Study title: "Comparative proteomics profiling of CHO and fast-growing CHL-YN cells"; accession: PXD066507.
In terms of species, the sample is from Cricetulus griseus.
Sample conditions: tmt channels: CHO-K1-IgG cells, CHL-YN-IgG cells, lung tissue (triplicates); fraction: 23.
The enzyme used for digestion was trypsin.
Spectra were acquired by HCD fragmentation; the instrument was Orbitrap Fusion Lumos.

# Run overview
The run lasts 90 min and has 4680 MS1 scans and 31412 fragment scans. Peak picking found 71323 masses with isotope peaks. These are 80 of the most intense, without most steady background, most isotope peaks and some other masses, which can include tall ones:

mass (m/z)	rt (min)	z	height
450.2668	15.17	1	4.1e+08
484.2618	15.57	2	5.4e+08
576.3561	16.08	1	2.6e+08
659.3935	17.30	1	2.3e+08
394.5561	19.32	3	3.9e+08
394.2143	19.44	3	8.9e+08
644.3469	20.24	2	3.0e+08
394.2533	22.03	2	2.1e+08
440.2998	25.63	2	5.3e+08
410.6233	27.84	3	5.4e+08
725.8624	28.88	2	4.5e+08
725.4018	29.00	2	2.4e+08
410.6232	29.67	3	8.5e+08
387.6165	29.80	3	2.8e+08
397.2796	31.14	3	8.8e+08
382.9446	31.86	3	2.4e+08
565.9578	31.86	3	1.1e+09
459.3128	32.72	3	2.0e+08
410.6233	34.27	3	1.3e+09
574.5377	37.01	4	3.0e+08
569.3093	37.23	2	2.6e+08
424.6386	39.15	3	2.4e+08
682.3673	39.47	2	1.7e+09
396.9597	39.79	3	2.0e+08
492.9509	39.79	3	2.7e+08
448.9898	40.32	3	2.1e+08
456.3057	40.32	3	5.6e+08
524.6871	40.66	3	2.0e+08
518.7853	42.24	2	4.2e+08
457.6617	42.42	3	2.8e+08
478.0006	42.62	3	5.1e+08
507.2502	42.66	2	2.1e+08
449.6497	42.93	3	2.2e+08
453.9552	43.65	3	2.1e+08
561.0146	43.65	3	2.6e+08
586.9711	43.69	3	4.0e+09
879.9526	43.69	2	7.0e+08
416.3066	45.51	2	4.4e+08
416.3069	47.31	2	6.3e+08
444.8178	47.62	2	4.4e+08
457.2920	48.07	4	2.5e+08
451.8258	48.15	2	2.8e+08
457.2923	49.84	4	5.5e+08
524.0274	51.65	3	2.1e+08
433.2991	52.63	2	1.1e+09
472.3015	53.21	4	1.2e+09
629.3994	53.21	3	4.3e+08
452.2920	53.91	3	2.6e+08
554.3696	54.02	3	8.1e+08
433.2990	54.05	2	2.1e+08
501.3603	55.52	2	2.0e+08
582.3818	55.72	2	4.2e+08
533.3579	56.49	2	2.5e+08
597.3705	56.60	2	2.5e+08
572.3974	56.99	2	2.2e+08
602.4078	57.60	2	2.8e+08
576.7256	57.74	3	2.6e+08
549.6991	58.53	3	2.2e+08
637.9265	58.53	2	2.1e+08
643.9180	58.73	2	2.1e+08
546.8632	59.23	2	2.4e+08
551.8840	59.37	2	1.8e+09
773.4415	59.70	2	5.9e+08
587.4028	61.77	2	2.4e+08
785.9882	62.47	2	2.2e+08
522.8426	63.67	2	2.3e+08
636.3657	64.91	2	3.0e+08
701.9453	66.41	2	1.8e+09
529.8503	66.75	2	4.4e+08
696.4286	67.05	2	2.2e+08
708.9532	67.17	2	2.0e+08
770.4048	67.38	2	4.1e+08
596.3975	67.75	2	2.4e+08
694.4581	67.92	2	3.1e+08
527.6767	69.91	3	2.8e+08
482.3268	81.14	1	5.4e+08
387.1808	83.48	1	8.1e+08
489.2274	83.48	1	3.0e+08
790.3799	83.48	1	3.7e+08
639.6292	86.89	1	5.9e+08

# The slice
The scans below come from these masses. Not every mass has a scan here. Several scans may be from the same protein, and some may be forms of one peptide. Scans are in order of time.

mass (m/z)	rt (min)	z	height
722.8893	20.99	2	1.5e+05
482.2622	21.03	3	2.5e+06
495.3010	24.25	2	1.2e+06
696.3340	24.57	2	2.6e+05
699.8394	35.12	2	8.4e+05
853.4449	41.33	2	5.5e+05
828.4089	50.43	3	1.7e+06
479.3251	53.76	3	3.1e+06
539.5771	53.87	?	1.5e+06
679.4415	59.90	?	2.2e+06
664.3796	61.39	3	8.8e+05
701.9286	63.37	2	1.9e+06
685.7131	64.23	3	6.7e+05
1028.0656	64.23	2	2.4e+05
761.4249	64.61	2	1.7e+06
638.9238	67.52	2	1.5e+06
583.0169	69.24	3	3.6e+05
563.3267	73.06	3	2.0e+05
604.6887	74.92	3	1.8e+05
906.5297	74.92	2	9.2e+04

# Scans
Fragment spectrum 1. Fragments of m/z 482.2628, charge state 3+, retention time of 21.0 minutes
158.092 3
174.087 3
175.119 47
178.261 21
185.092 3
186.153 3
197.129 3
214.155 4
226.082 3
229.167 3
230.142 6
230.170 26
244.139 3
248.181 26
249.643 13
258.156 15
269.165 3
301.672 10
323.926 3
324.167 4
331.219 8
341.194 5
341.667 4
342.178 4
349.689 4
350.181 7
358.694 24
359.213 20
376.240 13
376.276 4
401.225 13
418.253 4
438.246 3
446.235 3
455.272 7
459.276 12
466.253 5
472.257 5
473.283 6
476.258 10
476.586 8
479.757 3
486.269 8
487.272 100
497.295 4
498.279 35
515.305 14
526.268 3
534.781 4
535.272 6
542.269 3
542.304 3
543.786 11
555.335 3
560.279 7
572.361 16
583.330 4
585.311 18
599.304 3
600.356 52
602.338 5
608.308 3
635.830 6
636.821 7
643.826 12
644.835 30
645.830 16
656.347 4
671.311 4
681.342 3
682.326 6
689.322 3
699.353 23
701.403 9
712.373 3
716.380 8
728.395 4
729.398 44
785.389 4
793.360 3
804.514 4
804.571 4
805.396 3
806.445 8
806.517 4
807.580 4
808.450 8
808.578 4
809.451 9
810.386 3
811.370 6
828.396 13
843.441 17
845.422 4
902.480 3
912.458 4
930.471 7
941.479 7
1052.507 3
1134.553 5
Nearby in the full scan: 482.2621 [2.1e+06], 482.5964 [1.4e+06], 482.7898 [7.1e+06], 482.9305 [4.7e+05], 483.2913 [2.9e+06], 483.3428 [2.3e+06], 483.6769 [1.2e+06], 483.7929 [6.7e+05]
Call: (+229.16)-EQLENSPSRR, probability 99%
Protein: Cyclin-T1 (Ccnt1, G3ILA5)
Matched peaks:
* 158.092 = y1-NH3
* 175.119 = y1
* 185.092 = SP internal
* 230.170 = cleaved tag
* 244.139 = SR internal
* 249.643 = y4-NH3^2
* 258.156 = y4^2
* 301.672 = y5^2
* 331.219 = y2
* 341.194 = PSR internal
* 349.689 = y6-H2O^2
* 350.181 = y6-NH3^2
* 358.694 = y6^2
* 359.213 = b1
* 401.225 = y3-NH3
* 418.253 = y3
* 459.276 = a2
* 476.258 = p-H2O^3
* 476.586 = p-NH3^3
* 479.757 = y8^2
* 487.272 = b2
* 497.295 = y4-H2O
* 498.279 = y4-NH3
* 515.305 = y4
* 534.781 = y9-H2O^2
* 535.272 = y9-NH3^2
* 543.786 = y9^2
* 572.361 = a3
* 583.330 = b3-NH3
* 585.311 = y5-NH3
* 600.356 = b3
* 602.338 = y5
* 635.830 = b9^2
* 699.353 = y6-NH3
* 701.403 = a4
* 712.373 = b4-NH3
* 716.380 = y6
* 729.398 = b4
* 828.396 = y7-NH3
* 843.441 = b5
* 845.422 = y7
* 902.480 = a6
* 912.458 = b6-H2O
* 930.471 = b6
* 941.479 = y8-NH3

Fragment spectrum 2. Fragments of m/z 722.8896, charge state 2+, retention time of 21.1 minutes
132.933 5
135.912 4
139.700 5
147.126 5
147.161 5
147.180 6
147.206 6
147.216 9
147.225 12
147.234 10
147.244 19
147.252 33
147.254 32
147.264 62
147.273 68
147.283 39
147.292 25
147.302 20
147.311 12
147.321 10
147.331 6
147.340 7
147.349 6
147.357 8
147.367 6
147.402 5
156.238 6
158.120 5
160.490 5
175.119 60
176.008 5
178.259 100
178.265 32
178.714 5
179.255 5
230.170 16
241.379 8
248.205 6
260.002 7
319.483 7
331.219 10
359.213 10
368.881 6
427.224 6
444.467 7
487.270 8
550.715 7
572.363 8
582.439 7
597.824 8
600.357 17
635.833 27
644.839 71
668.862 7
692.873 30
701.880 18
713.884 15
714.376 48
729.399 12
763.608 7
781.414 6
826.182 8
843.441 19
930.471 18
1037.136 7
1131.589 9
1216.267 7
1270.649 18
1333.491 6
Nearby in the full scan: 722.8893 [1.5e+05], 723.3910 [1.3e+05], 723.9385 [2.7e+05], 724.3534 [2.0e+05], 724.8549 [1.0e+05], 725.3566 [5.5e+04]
The same neutral mass as scan 1, at another charge and at about the same time. Recurring here: that scan's b2, b3, b4, b5, b6, b9^2, y1 and y2.
Call: (+229.16)-EQLENSPSRR, probability 99%
Protein: Cyclin-T1 (Ccnt1, G3ILA5)
Matched peaks:
* 175.119 = y1
* 230.170 = cleaved tag
* 331.219 = y2
* 359.213 = b1
* 487.270 = b2
* 572.363 = a3
* 600.357 = b3
* 635.833 = b9^2
* 713.884 = p-H2O^2
* 714.376 = p-NH3^2
* 729.399 = b4
* 843.441 = b5
* 930.471 = b6
* 1270.649 = b9

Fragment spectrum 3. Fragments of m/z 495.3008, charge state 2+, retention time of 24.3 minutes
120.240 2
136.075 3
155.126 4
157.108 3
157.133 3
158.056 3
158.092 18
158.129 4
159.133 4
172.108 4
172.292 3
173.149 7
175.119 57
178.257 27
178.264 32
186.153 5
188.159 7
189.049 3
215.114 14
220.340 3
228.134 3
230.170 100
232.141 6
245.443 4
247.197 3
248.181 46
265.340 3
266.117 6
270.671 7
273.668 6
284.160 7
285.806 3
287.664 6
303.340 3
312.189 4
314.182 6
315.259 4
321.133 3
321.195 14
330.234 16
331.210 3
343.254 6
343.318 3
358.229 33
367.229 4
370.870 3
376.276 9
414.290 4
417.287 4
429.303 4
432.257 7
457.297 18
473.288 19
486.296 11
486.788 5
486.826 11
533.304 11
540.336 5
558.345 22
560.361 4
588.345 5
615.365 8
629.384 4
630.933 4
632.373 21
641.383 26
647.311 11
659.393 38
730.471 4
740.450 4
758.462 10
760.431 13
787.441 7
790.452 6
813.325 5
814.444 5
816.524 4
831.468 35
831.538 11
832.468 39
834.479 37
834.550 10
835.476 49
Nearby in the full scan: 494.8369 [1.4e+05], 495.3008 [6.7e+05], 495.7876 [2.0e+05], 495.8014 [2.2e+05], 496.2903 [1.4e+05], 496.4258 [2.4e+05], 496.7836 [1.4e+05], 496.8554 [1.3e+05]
Call: (+229.16)-QVTTVGR, probability 99%
Protein: Large neutral amino acids transporter small subunit 4 (Slc43a2, A0A8C2LQ20)
Matched peaks:
* 157.108 = y1-H2O
* 158.092 = y1-NH3
* 175.119 = y1
* 215.114 = y2-NH3
* 230.170 = cleaved tag
* 232.141 = y2
* 314.182 = y3-NH3
* 330.234 = a1
* 331.210 = y3
* 358.229 = b1
* 429.303 = a2
* 432.257 = y4
* 457.297 = b2
* 486.296 = p-H2O^2
* 486.788 = p-NH3^2
* 533.304 = y5
* 540.336 = b3-H2O
* 558.345 = b3
* 632.373 = y6
* 641.383 = b4-H2O
* 659.393 = b4
* 730.471 = a5
* 740.450 = b5-H2O
* 758.462 = b5

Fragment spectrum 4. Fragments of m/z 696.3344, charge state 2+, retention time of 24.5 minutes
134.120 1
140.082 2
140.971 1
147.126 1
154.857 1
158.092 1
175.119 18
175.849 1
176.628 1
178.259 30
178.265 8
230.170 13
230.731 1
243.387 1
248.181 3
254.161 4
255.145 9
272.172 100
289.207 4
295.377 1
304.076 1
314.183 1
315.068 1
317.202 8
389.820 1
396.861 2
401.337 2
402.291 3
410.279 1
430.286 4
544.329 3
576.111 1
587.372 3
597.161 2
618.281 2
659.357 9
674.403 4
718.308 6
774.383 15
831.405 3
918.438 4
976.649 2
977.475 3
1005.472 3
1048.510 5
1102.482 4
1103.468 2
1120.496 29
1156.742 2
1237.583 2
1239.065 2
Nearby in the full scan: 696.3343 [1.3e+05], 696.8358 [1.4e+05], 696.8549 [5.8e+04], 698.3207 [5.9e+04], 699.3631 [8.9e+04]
Call: (+229.16)-SINDDGSSDPR, probability 99%
Protein: Atrophin-1 isoform X2 (Atn1, A0A9J7GIR3)
Matched peaks:
* 158.092 = y1-NH3
* 175.119 = y1
* 230.170 = cleaved tag
* 254.161 = y2-H2O
* 255.145 = y2-NH3
* 272.172 = y2
* 289.207 = a1
* 317.202 = b1
* 402.291 = a2
* 430.286 = b2
* 544.329 = b3
* 618.281 = y6
* 659.357 = b4
* 774.383 = b5
* 831.405 = b6
* 918.438 = b7
* 977.475 = a8
* 1005.472 = b8
* 1102.482 = b9-H2O
* 1103.468 = b9-NH3
* 1120.496 = b9

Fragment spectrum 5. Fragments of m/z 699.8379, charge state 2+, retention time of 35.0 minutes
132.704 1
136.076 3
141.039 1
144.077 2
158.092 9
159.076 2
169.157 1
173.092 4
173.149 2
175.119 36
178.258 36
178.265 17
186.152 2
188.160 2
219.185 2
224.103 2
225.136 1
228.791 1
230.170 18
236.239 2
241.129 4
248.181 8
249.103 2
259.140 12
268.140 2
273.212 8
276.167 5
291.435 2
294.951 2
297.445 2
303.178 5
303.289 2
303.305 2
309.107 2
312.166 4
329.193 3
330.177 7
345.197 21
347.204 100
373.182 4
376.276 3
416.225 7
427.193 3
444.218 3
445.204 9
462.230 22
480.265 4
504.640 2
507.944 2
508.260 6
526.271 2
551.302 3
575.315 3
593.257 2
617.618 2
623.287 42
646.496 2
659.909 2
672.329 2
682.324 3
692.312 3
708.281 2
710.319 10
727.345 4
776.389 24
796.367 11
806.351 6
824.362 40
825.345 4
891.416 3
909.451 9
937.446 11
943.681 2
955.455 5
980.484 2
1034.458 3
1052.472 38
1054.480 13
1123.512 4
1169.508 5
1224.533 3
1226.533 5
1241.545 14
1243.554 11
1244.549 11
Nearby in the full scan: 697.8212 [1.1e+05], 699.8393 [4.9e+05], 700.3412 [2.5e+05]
Call: (+229.16)-DYDSNLN(+0.98)ATR, probability 99%
Protein: Inositol 1,4,5-trisphosphate receptor (A0A8C2LFY5)
Matched peaks:
* 136.076 = immonium Y
* 158.092 = y1-NH3
* 173.092 = AT internal
* 175.119 = y1
* 230.170 = cleaved tag
* 259.140 = y2-NH3
* 276.167 = y2
* 329.193 = y3-H2O
* 330.177 = y3-NH3
* 345.197 = b1
* 347.204 = y3
* 444.218 = y4-H2O
* 445.204 = y4-NH3
* 462.230 = y4
* 480.265 = a2
* 508.260 = b2
* 575.315 = y5
* 623.287 = b3
* 672.329 = y6-NH3
* 682.324 = a4
* 692.312 = b4-H2O
* 710.319 = b4
* 776.389 = y7
* 796.367 = a5
* 806.351 = b5-H2O
* 824.362 = b5
* 891.416 = y8
* 909.451 = a6
* 937.446 = b6
* 1034.458 = b7-H2O
* 1052.472 = b7
* 1054.480 = y9
* 1123.512 = b8

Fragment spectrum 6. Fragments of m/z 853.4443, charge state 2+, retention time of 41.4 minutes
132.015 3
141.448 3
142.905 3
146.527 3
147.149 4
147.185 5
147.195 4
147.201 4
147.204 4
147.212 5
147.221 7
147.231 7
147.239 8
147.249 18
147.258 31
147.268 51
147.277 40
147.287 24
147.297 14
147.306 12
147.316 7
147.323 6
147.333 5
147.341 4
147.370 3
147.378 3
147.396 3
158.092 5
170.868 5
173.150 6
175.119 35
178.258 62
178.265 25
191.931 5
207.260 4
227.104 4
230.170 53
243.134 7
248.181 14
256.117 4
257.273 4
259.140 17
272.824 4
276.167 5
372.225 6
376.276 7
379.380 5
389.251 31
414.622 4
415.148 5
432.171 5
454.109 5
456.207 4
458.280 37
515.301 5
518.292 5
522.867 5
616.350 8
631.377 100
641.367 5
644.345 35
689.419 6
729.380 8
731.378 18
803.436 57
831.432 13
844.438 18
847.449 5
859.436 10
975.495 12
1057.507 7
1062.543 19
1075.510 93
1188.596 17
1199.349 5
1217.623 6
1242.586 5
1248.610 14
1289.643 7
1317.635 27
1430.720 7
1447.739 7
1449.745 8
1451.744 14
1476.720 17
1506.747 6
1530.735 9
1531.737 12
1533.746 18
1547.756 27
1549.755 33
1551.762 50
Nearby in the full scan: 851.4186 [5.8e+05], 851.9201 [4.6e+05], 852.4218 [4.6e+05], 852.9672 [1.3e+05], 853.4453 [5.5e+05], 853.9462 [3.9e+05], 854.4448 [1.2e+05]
Call: (+229.16)-K(+100.02)GESQTDIEITR, probability 90%
Protein: T-complex protein 1 subunit gamma (Cct3, G3HG83)
Matched peaks:
* 158.092 = y1-NH3
* 175.119 = y1
* 230.170 = cleaved tag
* 259.140 = y2-NH3
* 276.167 = y2
* 372.225 = y3-NH3
* 389.251 = y3
* 432.171 = SQTD internal
* 458.280 = b1
* 515.301 = b2
* 518.292 = y4
* 616.350 = a3
* 631.377 = y5
* 644.345 = b3
* 729.380 = y6-NH3
* 731.378 = b4
* 844.438 = p-H2O^2
* 847.449 = y7
* 859.436 = b5
* 1057.507 = b7-H2O
* 1062.543 = y9
* 1075.510 = b7
* 1188.596 = b8
* 1248.610 = y11
* 1289.643 = a9
* 1317.635 = b9
* 1430.720 = b10

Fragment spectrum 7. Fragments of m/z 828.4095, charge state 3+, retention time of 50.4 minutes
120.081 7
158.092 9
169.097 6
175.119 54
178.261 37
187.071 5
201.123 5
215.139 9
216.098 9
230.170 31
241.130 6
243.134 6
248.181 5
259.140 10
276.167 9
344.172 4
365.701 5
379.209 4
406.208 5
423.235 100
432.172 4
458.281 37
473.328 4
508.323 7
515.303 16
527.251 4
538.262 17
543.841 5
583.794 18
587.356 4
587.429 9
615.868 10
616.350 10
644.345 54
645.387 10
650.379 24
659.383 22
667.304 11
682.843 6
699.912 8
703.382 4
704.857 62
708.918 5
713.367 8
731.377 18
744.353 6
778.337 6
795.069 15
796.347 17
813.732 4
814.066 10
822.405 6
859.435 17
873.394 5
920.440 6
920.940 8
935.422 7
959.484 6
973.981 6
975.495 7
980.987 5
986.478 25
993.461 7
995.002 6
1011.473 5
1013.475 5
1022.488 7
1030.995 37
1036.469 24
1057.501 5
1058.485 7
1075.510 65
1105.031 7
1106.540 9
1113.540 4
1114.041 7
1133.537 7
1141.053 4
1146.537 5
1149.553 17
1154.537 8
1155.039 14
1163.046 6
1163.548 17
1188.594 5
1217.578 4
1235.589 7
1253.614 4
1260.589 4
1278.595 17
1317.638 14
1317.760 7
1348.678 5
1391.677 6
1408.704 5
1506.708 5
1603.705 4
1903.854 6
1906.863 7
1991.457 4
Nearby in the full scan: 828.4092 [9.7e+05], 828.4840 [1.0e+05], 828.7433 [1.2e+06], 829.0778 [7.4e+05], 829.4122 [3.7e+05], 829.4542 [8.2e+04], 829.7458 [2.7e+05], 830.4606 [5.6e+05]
Against scan 6, the neutral mass is about 777.33 Da heavier. Shared peaks include that scan's b3, b4, b5, b7, b8, b9, y1 and y2. Moved by the same mass: that scan's y5 to 1408.704 (y11 here).
Call: (+229.16)-K(+100.02)GESQTDIEITREEDFTR, probability 90%
Protein: T-complex protein 1 subunit gamma (Cct3, G3HG83)
Matched peaks:
* 120.081 = immonium F
* 158.092 = y1-NH3
* 175.119 = y1
* 187.071 = GE internal
* 215.139 = IT internal
* 216.098 = SQ internal
* 230.170 = cleaved tag
* 243.134 = IE internal
* 259.140 = y2-NH3
* 276.167 = y2
* 406.208 = y3-NH3
* 423.235 = y3
* 432.172 = SQTD internal
* 458.281 = b1
* 515.303 = b2
* 527.251 = y8^2
* 538.262 = y4
* 583.794 = y9^2
* 616.350 = a3
* 644.345 = b3
* 667.304 = y5
* 703.382 = a4
* 704.857 = y11^2
* 713.367 = b4-H2O
* 731.377 = b4
* 778.337 = y6-H2O
* 796.347 = y6
* 822.405 = p-H2O^3
* 859.435 = b5
* 920.440 = y15^2
* 920.940 = y15^2 isotope
* 935.422 = y7-NH3
* 1013.475 = y17^2
* 1022.488 = b15-NH3^2
* 1030.995 = b15^2
* 1036.469 = y8-NH3
* 1057.501 = b7-H2O
* 1058.485 = b7-NH3
* 1075.510 = b7
* 1146.537 = b17-NH3^2
* 1149.553 = y9-NH3
* 1188.594 = b8
* 1278.595 = y10-NH3
* 1317.638 = b9
* 1391.677 = y11-NH3
* 1408.704 = y11
* 1506.708 = y12-NH3

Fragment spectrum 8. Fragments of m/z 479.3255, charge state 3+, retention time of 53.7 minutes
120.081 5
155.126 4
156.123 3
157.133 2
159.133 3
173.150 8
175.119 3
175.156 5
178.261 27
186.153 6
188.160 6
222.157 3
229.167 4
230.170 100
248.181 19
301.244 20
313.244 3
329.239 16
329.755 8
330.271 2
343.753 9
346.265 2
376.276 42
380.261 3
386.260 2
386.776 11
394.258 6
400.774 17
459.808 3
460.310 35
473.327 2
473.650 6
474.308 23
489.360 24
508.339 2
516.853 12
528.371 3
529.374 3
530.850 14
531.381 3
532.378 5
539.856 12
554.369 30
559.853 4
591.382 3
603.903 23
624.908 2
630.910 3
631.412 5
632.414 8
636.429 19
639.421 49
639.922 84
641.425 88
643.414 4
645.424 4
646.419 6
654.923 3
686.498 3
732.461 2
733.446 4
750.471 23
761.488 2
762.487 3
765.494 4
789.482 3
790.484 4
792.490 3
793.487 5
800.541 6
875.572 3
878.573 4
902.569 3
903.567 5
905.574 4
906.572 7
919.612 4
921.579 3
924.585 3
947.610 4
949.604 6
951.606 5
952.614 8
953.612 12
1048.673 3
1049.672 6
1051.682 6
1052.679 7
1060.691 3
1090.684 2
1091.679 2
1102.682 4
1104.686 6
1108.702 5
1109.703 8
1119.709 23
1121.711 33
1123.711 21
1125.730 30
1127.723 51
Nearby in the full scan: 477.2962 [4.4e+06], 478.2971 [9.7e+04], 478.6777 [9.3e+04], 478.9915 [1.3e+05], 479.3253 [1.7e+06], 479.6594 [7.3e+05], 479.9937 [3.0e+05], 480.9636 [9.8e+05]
Call: unidentified

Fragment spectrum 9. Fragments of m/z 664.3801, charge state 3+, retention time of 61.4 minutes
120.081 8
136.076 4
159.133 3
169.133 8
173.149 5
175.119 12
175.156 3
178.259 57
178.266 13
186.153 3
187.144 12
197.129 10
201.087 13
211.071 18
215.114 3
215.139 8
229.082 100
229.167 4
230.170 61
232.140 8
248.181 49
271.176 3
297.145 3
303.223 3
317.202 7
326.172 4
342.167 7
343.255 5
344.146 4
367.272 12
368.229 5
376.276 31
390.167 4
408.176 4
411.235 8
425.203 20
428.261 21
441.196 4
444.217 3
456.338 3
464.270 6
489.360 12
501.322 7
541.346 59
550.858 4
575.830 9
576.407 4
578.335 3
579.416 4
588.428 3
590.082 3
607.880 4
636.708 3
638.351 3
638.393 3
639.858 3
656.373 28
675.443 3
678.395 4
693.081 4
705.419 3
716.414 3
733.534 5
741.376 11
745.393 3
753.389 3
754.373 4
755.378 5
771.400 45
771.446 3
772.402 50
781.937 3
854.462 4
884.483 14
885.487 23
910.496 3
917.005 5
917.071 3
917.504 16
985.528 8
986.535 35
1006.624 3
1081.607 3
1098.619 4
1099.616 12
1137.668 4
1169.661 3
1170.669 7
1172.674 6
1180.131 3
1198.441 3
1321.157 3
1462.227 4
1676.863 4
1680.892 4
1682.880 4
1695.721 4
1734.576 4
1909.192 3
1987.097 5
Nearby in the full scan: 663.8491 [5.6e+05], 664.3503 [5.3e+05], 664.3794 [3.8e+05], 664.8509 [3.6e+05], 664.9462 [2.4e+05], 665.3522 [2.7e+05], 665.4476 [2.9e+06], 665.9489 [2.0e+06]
Call: (+229.16)-SFYNLMTGDK(+229.16)K(+229.16), probability 90%
Protein: Inositol 1,4,5-trisphosphate receptor (A0A8C2LFY5)
Matched peaks:
* 120.081 = immonium F
* 136.076 = immonium Y
* 230.170 = cleaved tag
* 317.202 = b1
* 367.272 = y2^2
* 376.276 = y1
* 464.270 = b2
* 733.534 = y2
* 741.376 = b4
* 854.462 = b5
* 1006.624 = y5
* 1137.668 = y6

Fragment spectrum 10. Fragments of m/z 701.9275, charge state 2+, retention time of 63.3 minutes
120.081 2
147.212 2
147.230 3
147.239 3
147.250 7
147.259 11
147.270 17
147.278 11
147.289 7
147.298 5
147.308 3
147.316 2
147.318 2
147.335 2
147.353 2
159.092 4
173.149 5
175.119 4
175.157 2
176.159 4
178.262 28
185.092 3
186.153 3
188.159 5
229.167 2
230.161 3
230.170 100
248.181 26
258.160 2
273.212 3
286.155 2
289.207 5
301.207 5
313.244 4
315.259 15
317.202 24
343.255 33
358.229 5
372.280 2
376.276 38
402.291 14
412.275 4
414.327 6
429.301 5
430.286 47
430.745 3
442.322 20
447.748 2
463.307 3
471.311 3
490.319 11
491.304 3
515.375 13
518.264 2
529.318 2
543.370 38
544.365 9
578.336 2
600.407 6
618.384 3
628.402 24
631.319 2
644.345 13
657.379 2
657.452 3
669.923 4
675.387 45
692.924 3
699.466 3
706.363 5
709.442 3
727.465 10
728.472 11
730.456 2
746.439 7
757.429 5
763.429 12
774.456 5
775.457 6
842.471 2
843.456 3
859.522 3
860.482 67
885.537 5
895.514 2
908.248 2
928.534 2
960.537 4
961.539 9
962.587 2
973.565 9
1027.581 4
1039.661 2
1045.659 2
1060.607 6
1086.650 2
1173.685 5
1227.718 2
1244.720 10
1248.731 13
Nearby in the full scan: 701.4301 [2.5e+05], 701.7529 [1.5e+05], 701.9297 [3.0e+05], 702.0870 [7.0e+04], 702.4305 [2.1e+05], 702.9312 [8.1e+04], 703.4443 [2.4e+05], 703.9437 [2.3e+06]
Call: (+229.16)-SLLPSWNK(+229.16), probability 99%
Protein: Prolyl 3-hydroxylase OGFOD1 (H671_3g8736, A0A061IFR3)
Matched peaks:
* 159.092 = immonium W
* 230.170 = cleaved tag
* 289.207 = a1
* 317.202 = b1
* 376.276 = y1
* 402.291 = a2
* 412.275 = b2-H2O
* 430.286 = b2
* 430.745 = y5^2
* 490.319 = y2
* 515.375 = a3
* 543.370 = b3
* 692.924 = p-H2O^2
* 709.442 = b5-H2O
* 763.429 = y4
* 842.471 = y5-H2O
* 843.456 = y5-NH3
* 860.482 = y5
* 973.565 = y6
* 1027.581 = b7
* 1086.650 = y7
Apparently also in the isolation window: (+229.16)-LVWVPSDK(+229.16), charge 2, m/z 701.43; its peaks: b2 442.322, y2 491.304, y3 578.336, b3 628.402, y4 675.387, b4 727.465, y5 774.456, y6 960.537

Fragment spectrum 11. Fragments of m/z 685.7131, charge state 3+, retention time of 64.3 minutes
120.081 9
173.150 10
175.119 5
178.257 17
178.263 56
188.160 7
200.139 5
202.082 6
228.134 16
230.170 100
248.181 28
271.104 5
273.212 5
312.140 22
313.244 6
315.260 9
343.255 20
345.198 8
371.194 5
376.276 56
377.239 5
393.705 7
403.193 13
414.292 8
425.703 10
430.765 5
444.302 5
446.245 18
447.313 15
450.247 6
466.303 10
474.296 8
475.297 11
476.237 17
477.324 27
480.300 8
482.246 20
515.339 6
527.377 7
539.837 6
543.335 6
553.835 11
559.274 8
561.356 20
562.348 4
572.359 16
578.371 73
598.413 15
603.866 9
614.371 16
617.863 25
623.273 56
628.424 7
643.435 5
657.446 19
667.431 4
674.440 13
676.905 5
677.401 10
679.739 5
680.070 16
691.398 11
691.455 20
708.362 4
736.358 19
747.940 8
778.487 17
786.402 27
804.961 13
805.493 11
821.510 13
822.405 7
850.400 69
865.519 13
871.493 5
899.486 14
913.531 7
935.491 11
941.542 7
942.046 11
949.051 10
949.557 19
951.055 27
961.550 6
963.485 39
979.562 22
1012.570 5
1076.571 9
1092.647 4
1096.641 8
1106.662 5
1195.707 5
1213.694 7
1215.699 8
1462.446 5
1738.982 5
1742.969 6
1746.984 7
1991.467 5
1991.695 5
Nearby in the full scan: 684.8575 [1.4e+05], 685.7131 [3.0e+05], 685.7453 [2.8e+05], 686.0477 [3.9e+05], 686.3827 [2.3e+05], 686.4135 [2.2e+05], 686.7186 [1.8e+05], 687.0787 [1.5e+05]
Call: (+229.16)-DMM(+15.99)LNIINSSITTK(+229.16), probability 98%
Protein: T-complex protein 1 subunit gamma (Cct3, G3HG83)
Matched peaks:
* 230.170 = cleaved tag
* 345.198 = b1
* 376.276 = y1
* 476.237 = b2
* 477.324 = y2
* 559.274 = b3-CH4SO
* 578.371 = y3
* 623.273 = b3
* 691.455 = y4
* 708.362 = a4
* 736.358 = b4
* 778.487 = y5
* 786.402 = b5-CH4SO
* 822.405 = a5
* 850.400 = b5
* 865.519 = y6
* 899.486 = b6-CH4SO
* 935.491 = a6
* 961.550 = y7-H2O
* 963.485 = b6
* 979.562 = y7
* 1012.570 = b7-CH4SO
* 1076.571 = b7
* 1092.647 = y8
Apparently also in the isolation window: (+229.16)-TDGK(+229.16)VFQFLNAK(+229.16), charge 3, m/z 685.75; its peaks: b2 446.245, y2 447.313, y3 561.356, y4 674.440, y5 821.510, y7 1096.641, b6 1106.662, y8 1195.707

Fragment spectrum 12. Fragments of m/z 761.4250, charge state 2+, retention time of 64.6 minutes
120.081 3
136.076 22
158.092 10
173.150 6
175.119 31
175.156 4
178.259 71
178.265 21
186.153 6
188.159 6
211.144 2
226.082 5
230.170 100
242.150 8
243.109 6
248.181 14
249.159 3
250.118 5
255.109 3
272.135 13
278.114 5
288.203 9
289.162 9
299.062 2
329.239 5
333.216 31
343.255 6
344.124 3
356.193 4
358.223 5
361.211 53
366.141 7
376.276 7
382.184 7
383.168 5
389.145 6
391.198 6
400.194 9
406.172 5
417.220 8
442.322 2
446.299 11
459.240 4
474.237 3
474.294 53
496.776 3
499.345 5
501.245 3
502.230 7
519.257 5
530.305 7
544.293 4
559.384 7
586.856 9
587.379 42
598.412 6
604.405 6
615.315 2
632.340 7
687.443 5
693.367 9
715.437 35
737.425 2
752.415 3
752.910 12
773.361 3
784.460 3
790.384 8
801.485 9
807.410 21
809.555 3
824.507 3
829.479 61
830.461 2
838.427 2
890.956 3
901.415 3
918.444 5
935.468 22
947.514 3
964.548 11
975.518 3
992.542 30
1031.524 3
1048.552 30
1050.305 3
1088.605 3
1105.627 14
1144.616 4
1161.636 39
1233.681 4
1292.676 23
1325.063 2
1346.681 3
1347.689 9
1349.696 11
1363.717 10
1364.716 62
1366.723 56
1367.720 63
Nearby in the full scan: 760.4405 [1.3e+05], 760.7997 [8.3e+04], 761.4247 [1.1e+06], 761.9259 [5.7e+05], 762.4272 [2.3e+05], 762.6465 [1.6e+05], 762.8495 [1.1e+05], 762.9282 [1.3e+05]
Call: (+229.16)-MLLQNYLQNR, probability 99%
Protein: Inositol 1,4,5-trisphosphate receptor (A0A8C2LFY5)
Matched peaks:
* 136.076 = immonium Y
* 158.092 = y1-NH3
* 175.119 = y1
* 230.170 = cleaved tag
* 242.150 = LQ internal
* 243.109 = QN internal
* 250.118 = NY-CO internal
* 272.135 = y2-NH3
* 278.114 = NY internal
* 289.162 = y2
* 333.216 = a1
* 356.193 = LQN internal
* 361.211 = b1
* 391.198 = NYL internal
* 400.194 = y3-NH3
* 406.172 = QNY internal
* 417.220 = y3
* 446.299 = a2
* 474.294 = b2
* 519.257 = LQNY internal
* 530.305 = y4
* 559.384 = a3
* 587.379 = b3
* 687.443 = a4
* 693.367 = y5
* 715.437 = b4
* 752.415 = p-H2O^2
* 752.910 = p-NH3^2
* 790.384 = y6-NH3
* 801.485 = a5
* 807.410 = y6
* 829.479 = b5
* 918.444 = y7-NH3
* 935.468 = y7
* 964.548 = a6
* 975.518 = b6-NH3
* 992.542 = b6
* 1031.524 = y8-NH3
* 1048.552 = y8
* 1088.605 = b7-NH3
* 1105.627 = b7
* 1144.616 = y9-NH3
* 1161.636 = y9
* 1233.681 = b8

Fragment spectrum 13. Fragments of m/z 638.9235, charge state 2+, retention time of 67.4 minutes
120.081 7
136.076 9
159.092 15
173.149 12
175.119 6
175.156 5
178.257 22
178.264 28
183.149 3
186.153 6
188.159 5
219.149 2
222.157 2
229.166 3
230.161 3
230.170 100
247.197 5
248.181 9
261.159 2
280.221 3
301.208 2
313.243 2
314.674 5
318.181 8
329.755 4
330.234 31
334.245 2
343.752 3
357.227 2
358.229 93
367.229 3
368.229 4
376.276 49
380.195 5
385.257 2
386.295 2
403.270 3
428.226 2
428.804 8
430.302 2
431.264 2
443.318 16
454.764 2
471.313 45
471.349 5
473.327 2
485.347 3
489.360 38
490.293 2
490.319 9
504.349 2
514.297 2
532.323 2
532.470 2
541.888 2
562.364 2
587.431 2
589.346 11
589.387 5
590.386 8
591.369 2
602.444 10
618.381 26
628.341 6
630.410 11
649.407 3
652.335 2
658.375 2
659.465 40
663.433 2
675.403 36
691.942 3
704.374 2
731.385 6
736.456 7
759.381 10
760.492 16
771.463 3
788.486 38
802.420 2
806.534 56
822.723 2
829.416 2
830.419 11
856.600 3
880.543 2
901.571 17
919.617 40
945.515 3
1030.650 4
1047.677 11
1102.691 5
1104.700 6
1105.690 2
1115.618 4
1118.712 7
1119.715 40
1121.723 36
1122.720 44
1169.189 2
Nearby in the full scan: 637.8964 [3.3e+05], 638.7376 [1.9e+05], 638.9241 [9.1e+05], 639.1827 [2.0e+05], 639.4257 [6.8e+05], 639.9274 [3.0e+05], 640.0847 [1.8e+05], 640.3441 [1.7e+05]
Call: (+229.16)-QIFGILK(+229.16), probability 99%
Protein: Inositol 1,4,5-trisphosphate receptor (A0A8C2LFY5)
Matched peaks:
* 120.081 = immonium F
* 230.170 = cleaved tag
* 261.159 = IF internal
* 318.181 = IFG internal
* 330.234 = y4^2
* 358.229 = b1
* 376.276 = y1
* 431.264 = IFGI internal
* 443.318 = a2
* 471.313 = b2
* 471.349 = y2-H2O
* 489.360 = y2
* 590.386 = a3
* 602.444 = y3
* 618.381 = b3
* 630.410 = p-NH3^2
* 658.375 = b4-NH3
* 659.465 = y4
* 675.403 = b4
* 760.492 = a5
* 771.463 = b5-NH3
* 788.486 = b5
* 806.534 = y5
* 901.571 = b6
* 919.617 = y6

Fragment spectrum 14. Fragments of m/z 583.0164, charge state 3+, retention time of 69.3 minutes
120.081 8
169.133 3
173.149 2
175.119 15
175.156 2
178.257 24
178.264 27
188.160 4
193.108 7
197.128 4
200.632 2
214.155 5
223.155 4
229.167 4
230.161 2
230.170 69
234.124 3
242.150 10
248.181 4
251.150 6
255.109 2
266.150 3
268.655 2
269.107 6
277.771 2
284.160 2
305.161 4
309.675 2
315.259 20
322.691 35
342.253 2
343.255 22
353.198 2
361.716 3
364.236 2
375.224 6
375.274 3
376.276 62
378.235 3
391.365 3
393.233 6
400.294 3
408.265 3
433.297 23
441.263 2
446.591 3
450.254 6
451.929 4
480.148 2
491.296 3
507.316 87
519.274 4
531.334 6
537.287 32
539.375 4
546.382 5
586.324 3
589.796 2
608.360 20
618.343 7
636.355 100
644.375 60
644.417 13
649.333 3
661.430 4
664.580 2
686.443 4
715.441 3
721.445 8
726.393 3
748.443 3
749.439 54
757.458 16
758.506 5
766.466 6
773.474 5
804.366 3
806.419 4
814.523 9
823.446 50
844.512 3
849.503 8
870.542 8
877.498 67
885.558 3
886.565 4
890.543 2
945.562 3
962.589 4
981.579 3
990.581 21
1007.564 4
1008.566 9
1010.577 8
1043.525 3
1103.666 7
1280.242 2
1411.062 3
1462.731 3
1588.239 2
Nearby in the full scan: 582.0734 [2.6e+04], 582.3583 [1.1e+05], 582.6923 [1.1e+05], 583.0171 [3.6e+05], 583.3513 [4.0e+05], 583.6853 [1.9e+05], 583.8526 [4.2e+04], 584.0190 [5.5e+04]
Call: (+229.16)-YGSVIQLLHMK(+229.16), probability 99%
Protein: Inositol 1,4,5-trisphosphate receptor (A0A8C2LFY5)
Matched peaks:
* 214.155 = IQ-CO internal
* 223.155 = LH-CO internal
* 230.170 = cleaved tag
* 242.150 = IQ internal
* 251.150 = LH internal
* 269.107 = HM internal
* 322.691 = y3^2
* 364.236 = LLH internal
* 376.276 = y1
* 393.233 = b1
* 450.254 = b2
* 491.296 = y6-NH3^2
* 507.316 = y2
* 519.274 = b3-H2O
* 537.287 = b3
* 608.360 = a4
* 618.343 = b4-H2O
* 636.355 = b4
* 644.375 = y3
* 721.445 = a5
* 749.439 = b5
* 757.458 = y4
* 849.503 = a6
* 870.542 = y5
* 877.498 = b6
* 962.589 = a7
* 981.579 = y6-NH3
* 990.581 = b7
* 1103.666 = b8
Apparently also in the isolation window: (+229.16)-IPVFSAFR, charge 2, m/z 583.35; its peaks: y1 175.119, b3 539.375, b4 686.443, y6 726.393, b5 773.474, y7 823.446, b6 844.512

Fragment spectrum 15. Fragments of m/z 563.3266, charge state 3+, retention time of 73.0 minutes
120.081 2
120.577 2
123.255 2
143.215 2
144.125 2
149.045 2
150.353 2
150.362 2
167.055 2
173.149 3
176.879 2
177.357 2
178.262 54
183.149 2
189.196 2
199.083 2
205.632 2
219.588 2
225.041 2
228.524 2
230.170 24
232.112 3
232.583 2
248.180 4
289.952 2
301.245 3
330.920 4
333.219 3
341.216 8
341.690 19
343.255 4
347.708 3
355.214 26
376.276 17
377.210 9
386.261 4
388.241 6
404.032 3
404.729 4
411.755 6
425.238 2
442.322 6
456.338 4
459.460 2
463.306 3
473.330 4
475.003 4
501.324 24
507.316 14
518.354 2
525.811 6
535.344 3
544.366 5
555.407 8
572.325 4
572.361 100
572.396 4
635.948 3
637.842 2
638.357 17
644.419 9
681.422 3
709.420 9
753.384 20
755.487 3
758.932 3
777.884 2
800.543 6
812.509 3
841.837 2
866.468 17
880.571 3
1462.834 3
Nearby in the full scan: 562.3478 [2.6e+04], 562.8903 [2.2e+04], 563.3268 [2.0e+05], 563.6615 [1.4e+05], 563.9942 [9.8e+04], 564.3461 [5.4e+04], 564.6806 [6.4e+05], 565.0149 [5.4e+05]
Call: (+229.16)-ASLAHLLDMMK(+229.16), probability 99%
Protein: Inositol 1,4,5-trisphosphate receptor (A0A8C2LFY5)
Matched peaks:
* 230.170 = cleaved tag
* 355.214 = b5^2
* 376.276 = y1
* 388.241 = b2
* 411.755 = b6^2
* 473.330 = a3
* 501.324 = b3
* 507.316 = y2
* 525.811 = b8^2
* 544.366 = a4
* 572.361 = b4
* 638.357 = y3
* 681.422 = a5
* 709.420 = b5
* 753.384 = y4
* 866.468 = y5

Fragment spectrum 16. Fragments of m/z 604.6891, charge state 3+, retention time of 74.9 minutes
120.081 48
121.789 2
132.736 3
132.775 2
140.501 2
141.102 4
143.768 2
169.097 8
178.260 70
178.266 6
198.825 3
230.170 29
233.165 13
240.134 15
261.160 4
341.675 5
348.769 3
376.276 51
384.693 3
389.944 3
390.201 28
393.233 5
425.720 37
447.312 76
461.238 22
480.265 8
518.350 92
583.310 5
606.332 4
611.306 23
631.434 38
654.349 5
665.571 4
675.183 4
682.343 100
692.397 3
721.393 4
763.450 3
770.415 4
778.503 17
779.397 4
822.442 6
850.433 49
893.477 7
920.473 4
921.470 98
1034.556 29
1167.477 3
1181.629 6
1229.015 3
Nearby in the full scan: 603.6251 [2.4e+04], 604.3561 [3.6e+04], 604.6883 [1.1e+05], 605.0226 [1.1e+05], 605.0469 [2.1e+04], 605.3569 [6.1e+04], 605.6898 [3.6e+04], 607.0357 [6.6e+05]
Call: (+229.16)-YSMAPAALFLAAK(+229.16), probability 99%
Protein: Cyclin-T1 (Ccnt1, G3ILA5)
Matched peaks:
* 120.081 = immonium F
* 141.102 = AP-CO internal
* 169.097 = AP internal
* 230.170 = cleaved tag
* 233.165 = LF-CO internal
* 240.134 = APA internal
* 261.160 = LF internal
* 376.276 = y1
* 393.233 = b1
* 447.312 = y2
* 480.265 = b2
* 518.350 = y3
* 583.310 = a3
* 611.306 = b3
* 631.434 = y4
* 654.349 = a4
* 682.343 = b4
* 778.503 = y5
* 779.397 = b5
* 822.442 = a6
* 850.433 = b6
* 893.477 = a7
* 921.470 = b7
* 1034.556 = b8
* 1181.629 = b9

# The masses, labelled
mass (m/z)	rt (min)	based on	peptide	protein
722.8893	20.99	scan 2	(+229.16)-EQLENSPSRR	Ccnt1
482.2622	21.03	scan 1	(+229.16)-EQLENSPSRR	Ccnt1
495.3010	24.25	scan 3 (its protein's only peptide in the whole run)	(+229.16)-QVTTVGR	Slc43a2 (rests on one peptide)
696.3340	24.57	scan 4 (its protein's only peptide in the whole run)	(+229.16)-SINDDGSSDPR	Atn1 (rests on one peptide)
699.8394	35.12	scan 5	(+229.16)-DYDSNLN(+0.98)ATR	Inositol 1,4,5-trisphosphate receptor (A0A8C2LFY5)
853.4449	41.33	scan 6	(+229.16)-K(+100.02)GESQTDIEITR	Cct3
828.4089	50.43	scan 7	(+229.16)-K(+100.02)GESQTDIEITREEDFTR	Cct3
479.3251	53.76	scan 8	unassigned	-
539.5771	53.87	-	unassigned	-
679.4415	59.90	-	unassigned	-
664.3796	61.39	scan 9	(+229.16)-SFYNLMTGDK(+229.16)K(+229.16)	Inositol 1,4,5-trisphosphate receptor (A0A8C2LFY5)
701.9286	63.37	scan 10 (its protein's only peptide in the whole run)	(+229.16)-SLLPSWNK(+229.16)	Prolyl 3-hydroxylase OGFOD1 (A0A061IFR3) (rests on one peptide)
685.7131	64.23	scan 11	(+229.16)-DMM(+15.99)LNIINSSITTK(+229.16)	Cct3
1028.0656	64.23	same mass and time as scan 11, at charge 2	(+229.16)-DMM(+15.99)LNIINSSITTK(+229.16)	Cct3
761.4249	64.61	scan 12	(+229.16)-MLLQNYLQNR	Inositol 1,4,5-trisphosphate receptor (A0A8C2LFY5)
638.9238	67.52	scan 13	(+229.16)-QIFGILK(+229.16)	Inositol 1,4,5-trisphosphate receptor (A0A8C2LFY5)
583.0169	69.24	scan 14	(+229.16)-YGSVIQLLHMK(+229.16)	Inositol 1,4,5-trisphosphate receptor (A0A8C2LFY5)
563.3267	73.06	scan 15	(+229.16)-ASLAHLLDMMK(+229.16)	Inositol 1,4,5-trisphosphate receptor (A0A8C2LFY5)
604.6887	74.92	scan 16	(+229.16)-YSMAPAALFLAAK(+229.16)	Ccnt1
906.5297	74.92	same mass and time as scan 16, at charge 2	(+229.16)-YSMAPAALFLAAK(+229.16)	Ccnt1

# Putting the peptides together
- Scans 1, 2 and 16: 2 peptides of Cyclin-T1 (Ccnt1, G3ILA5). These scans cover residues 17-26 and 81-93 of its 729 residues.
- Scans 5, 9, 12, 13, 14 and 15: 6 peptides of Inositol 1,4,5-trisphosphate receptor (A0A8C2LFY5). These scans cover residues 118-128, 519-525, 816-825, 1342-1352, 1691-1700 and 1773-1783 of its 2672 residues.
- Scans 6, 7 and 11: 3 peptides of T-complex protein 1 subunit gamma (Cct3, G3HG83). These scans cover residues 150-163 and 249-266 of its 545 residues.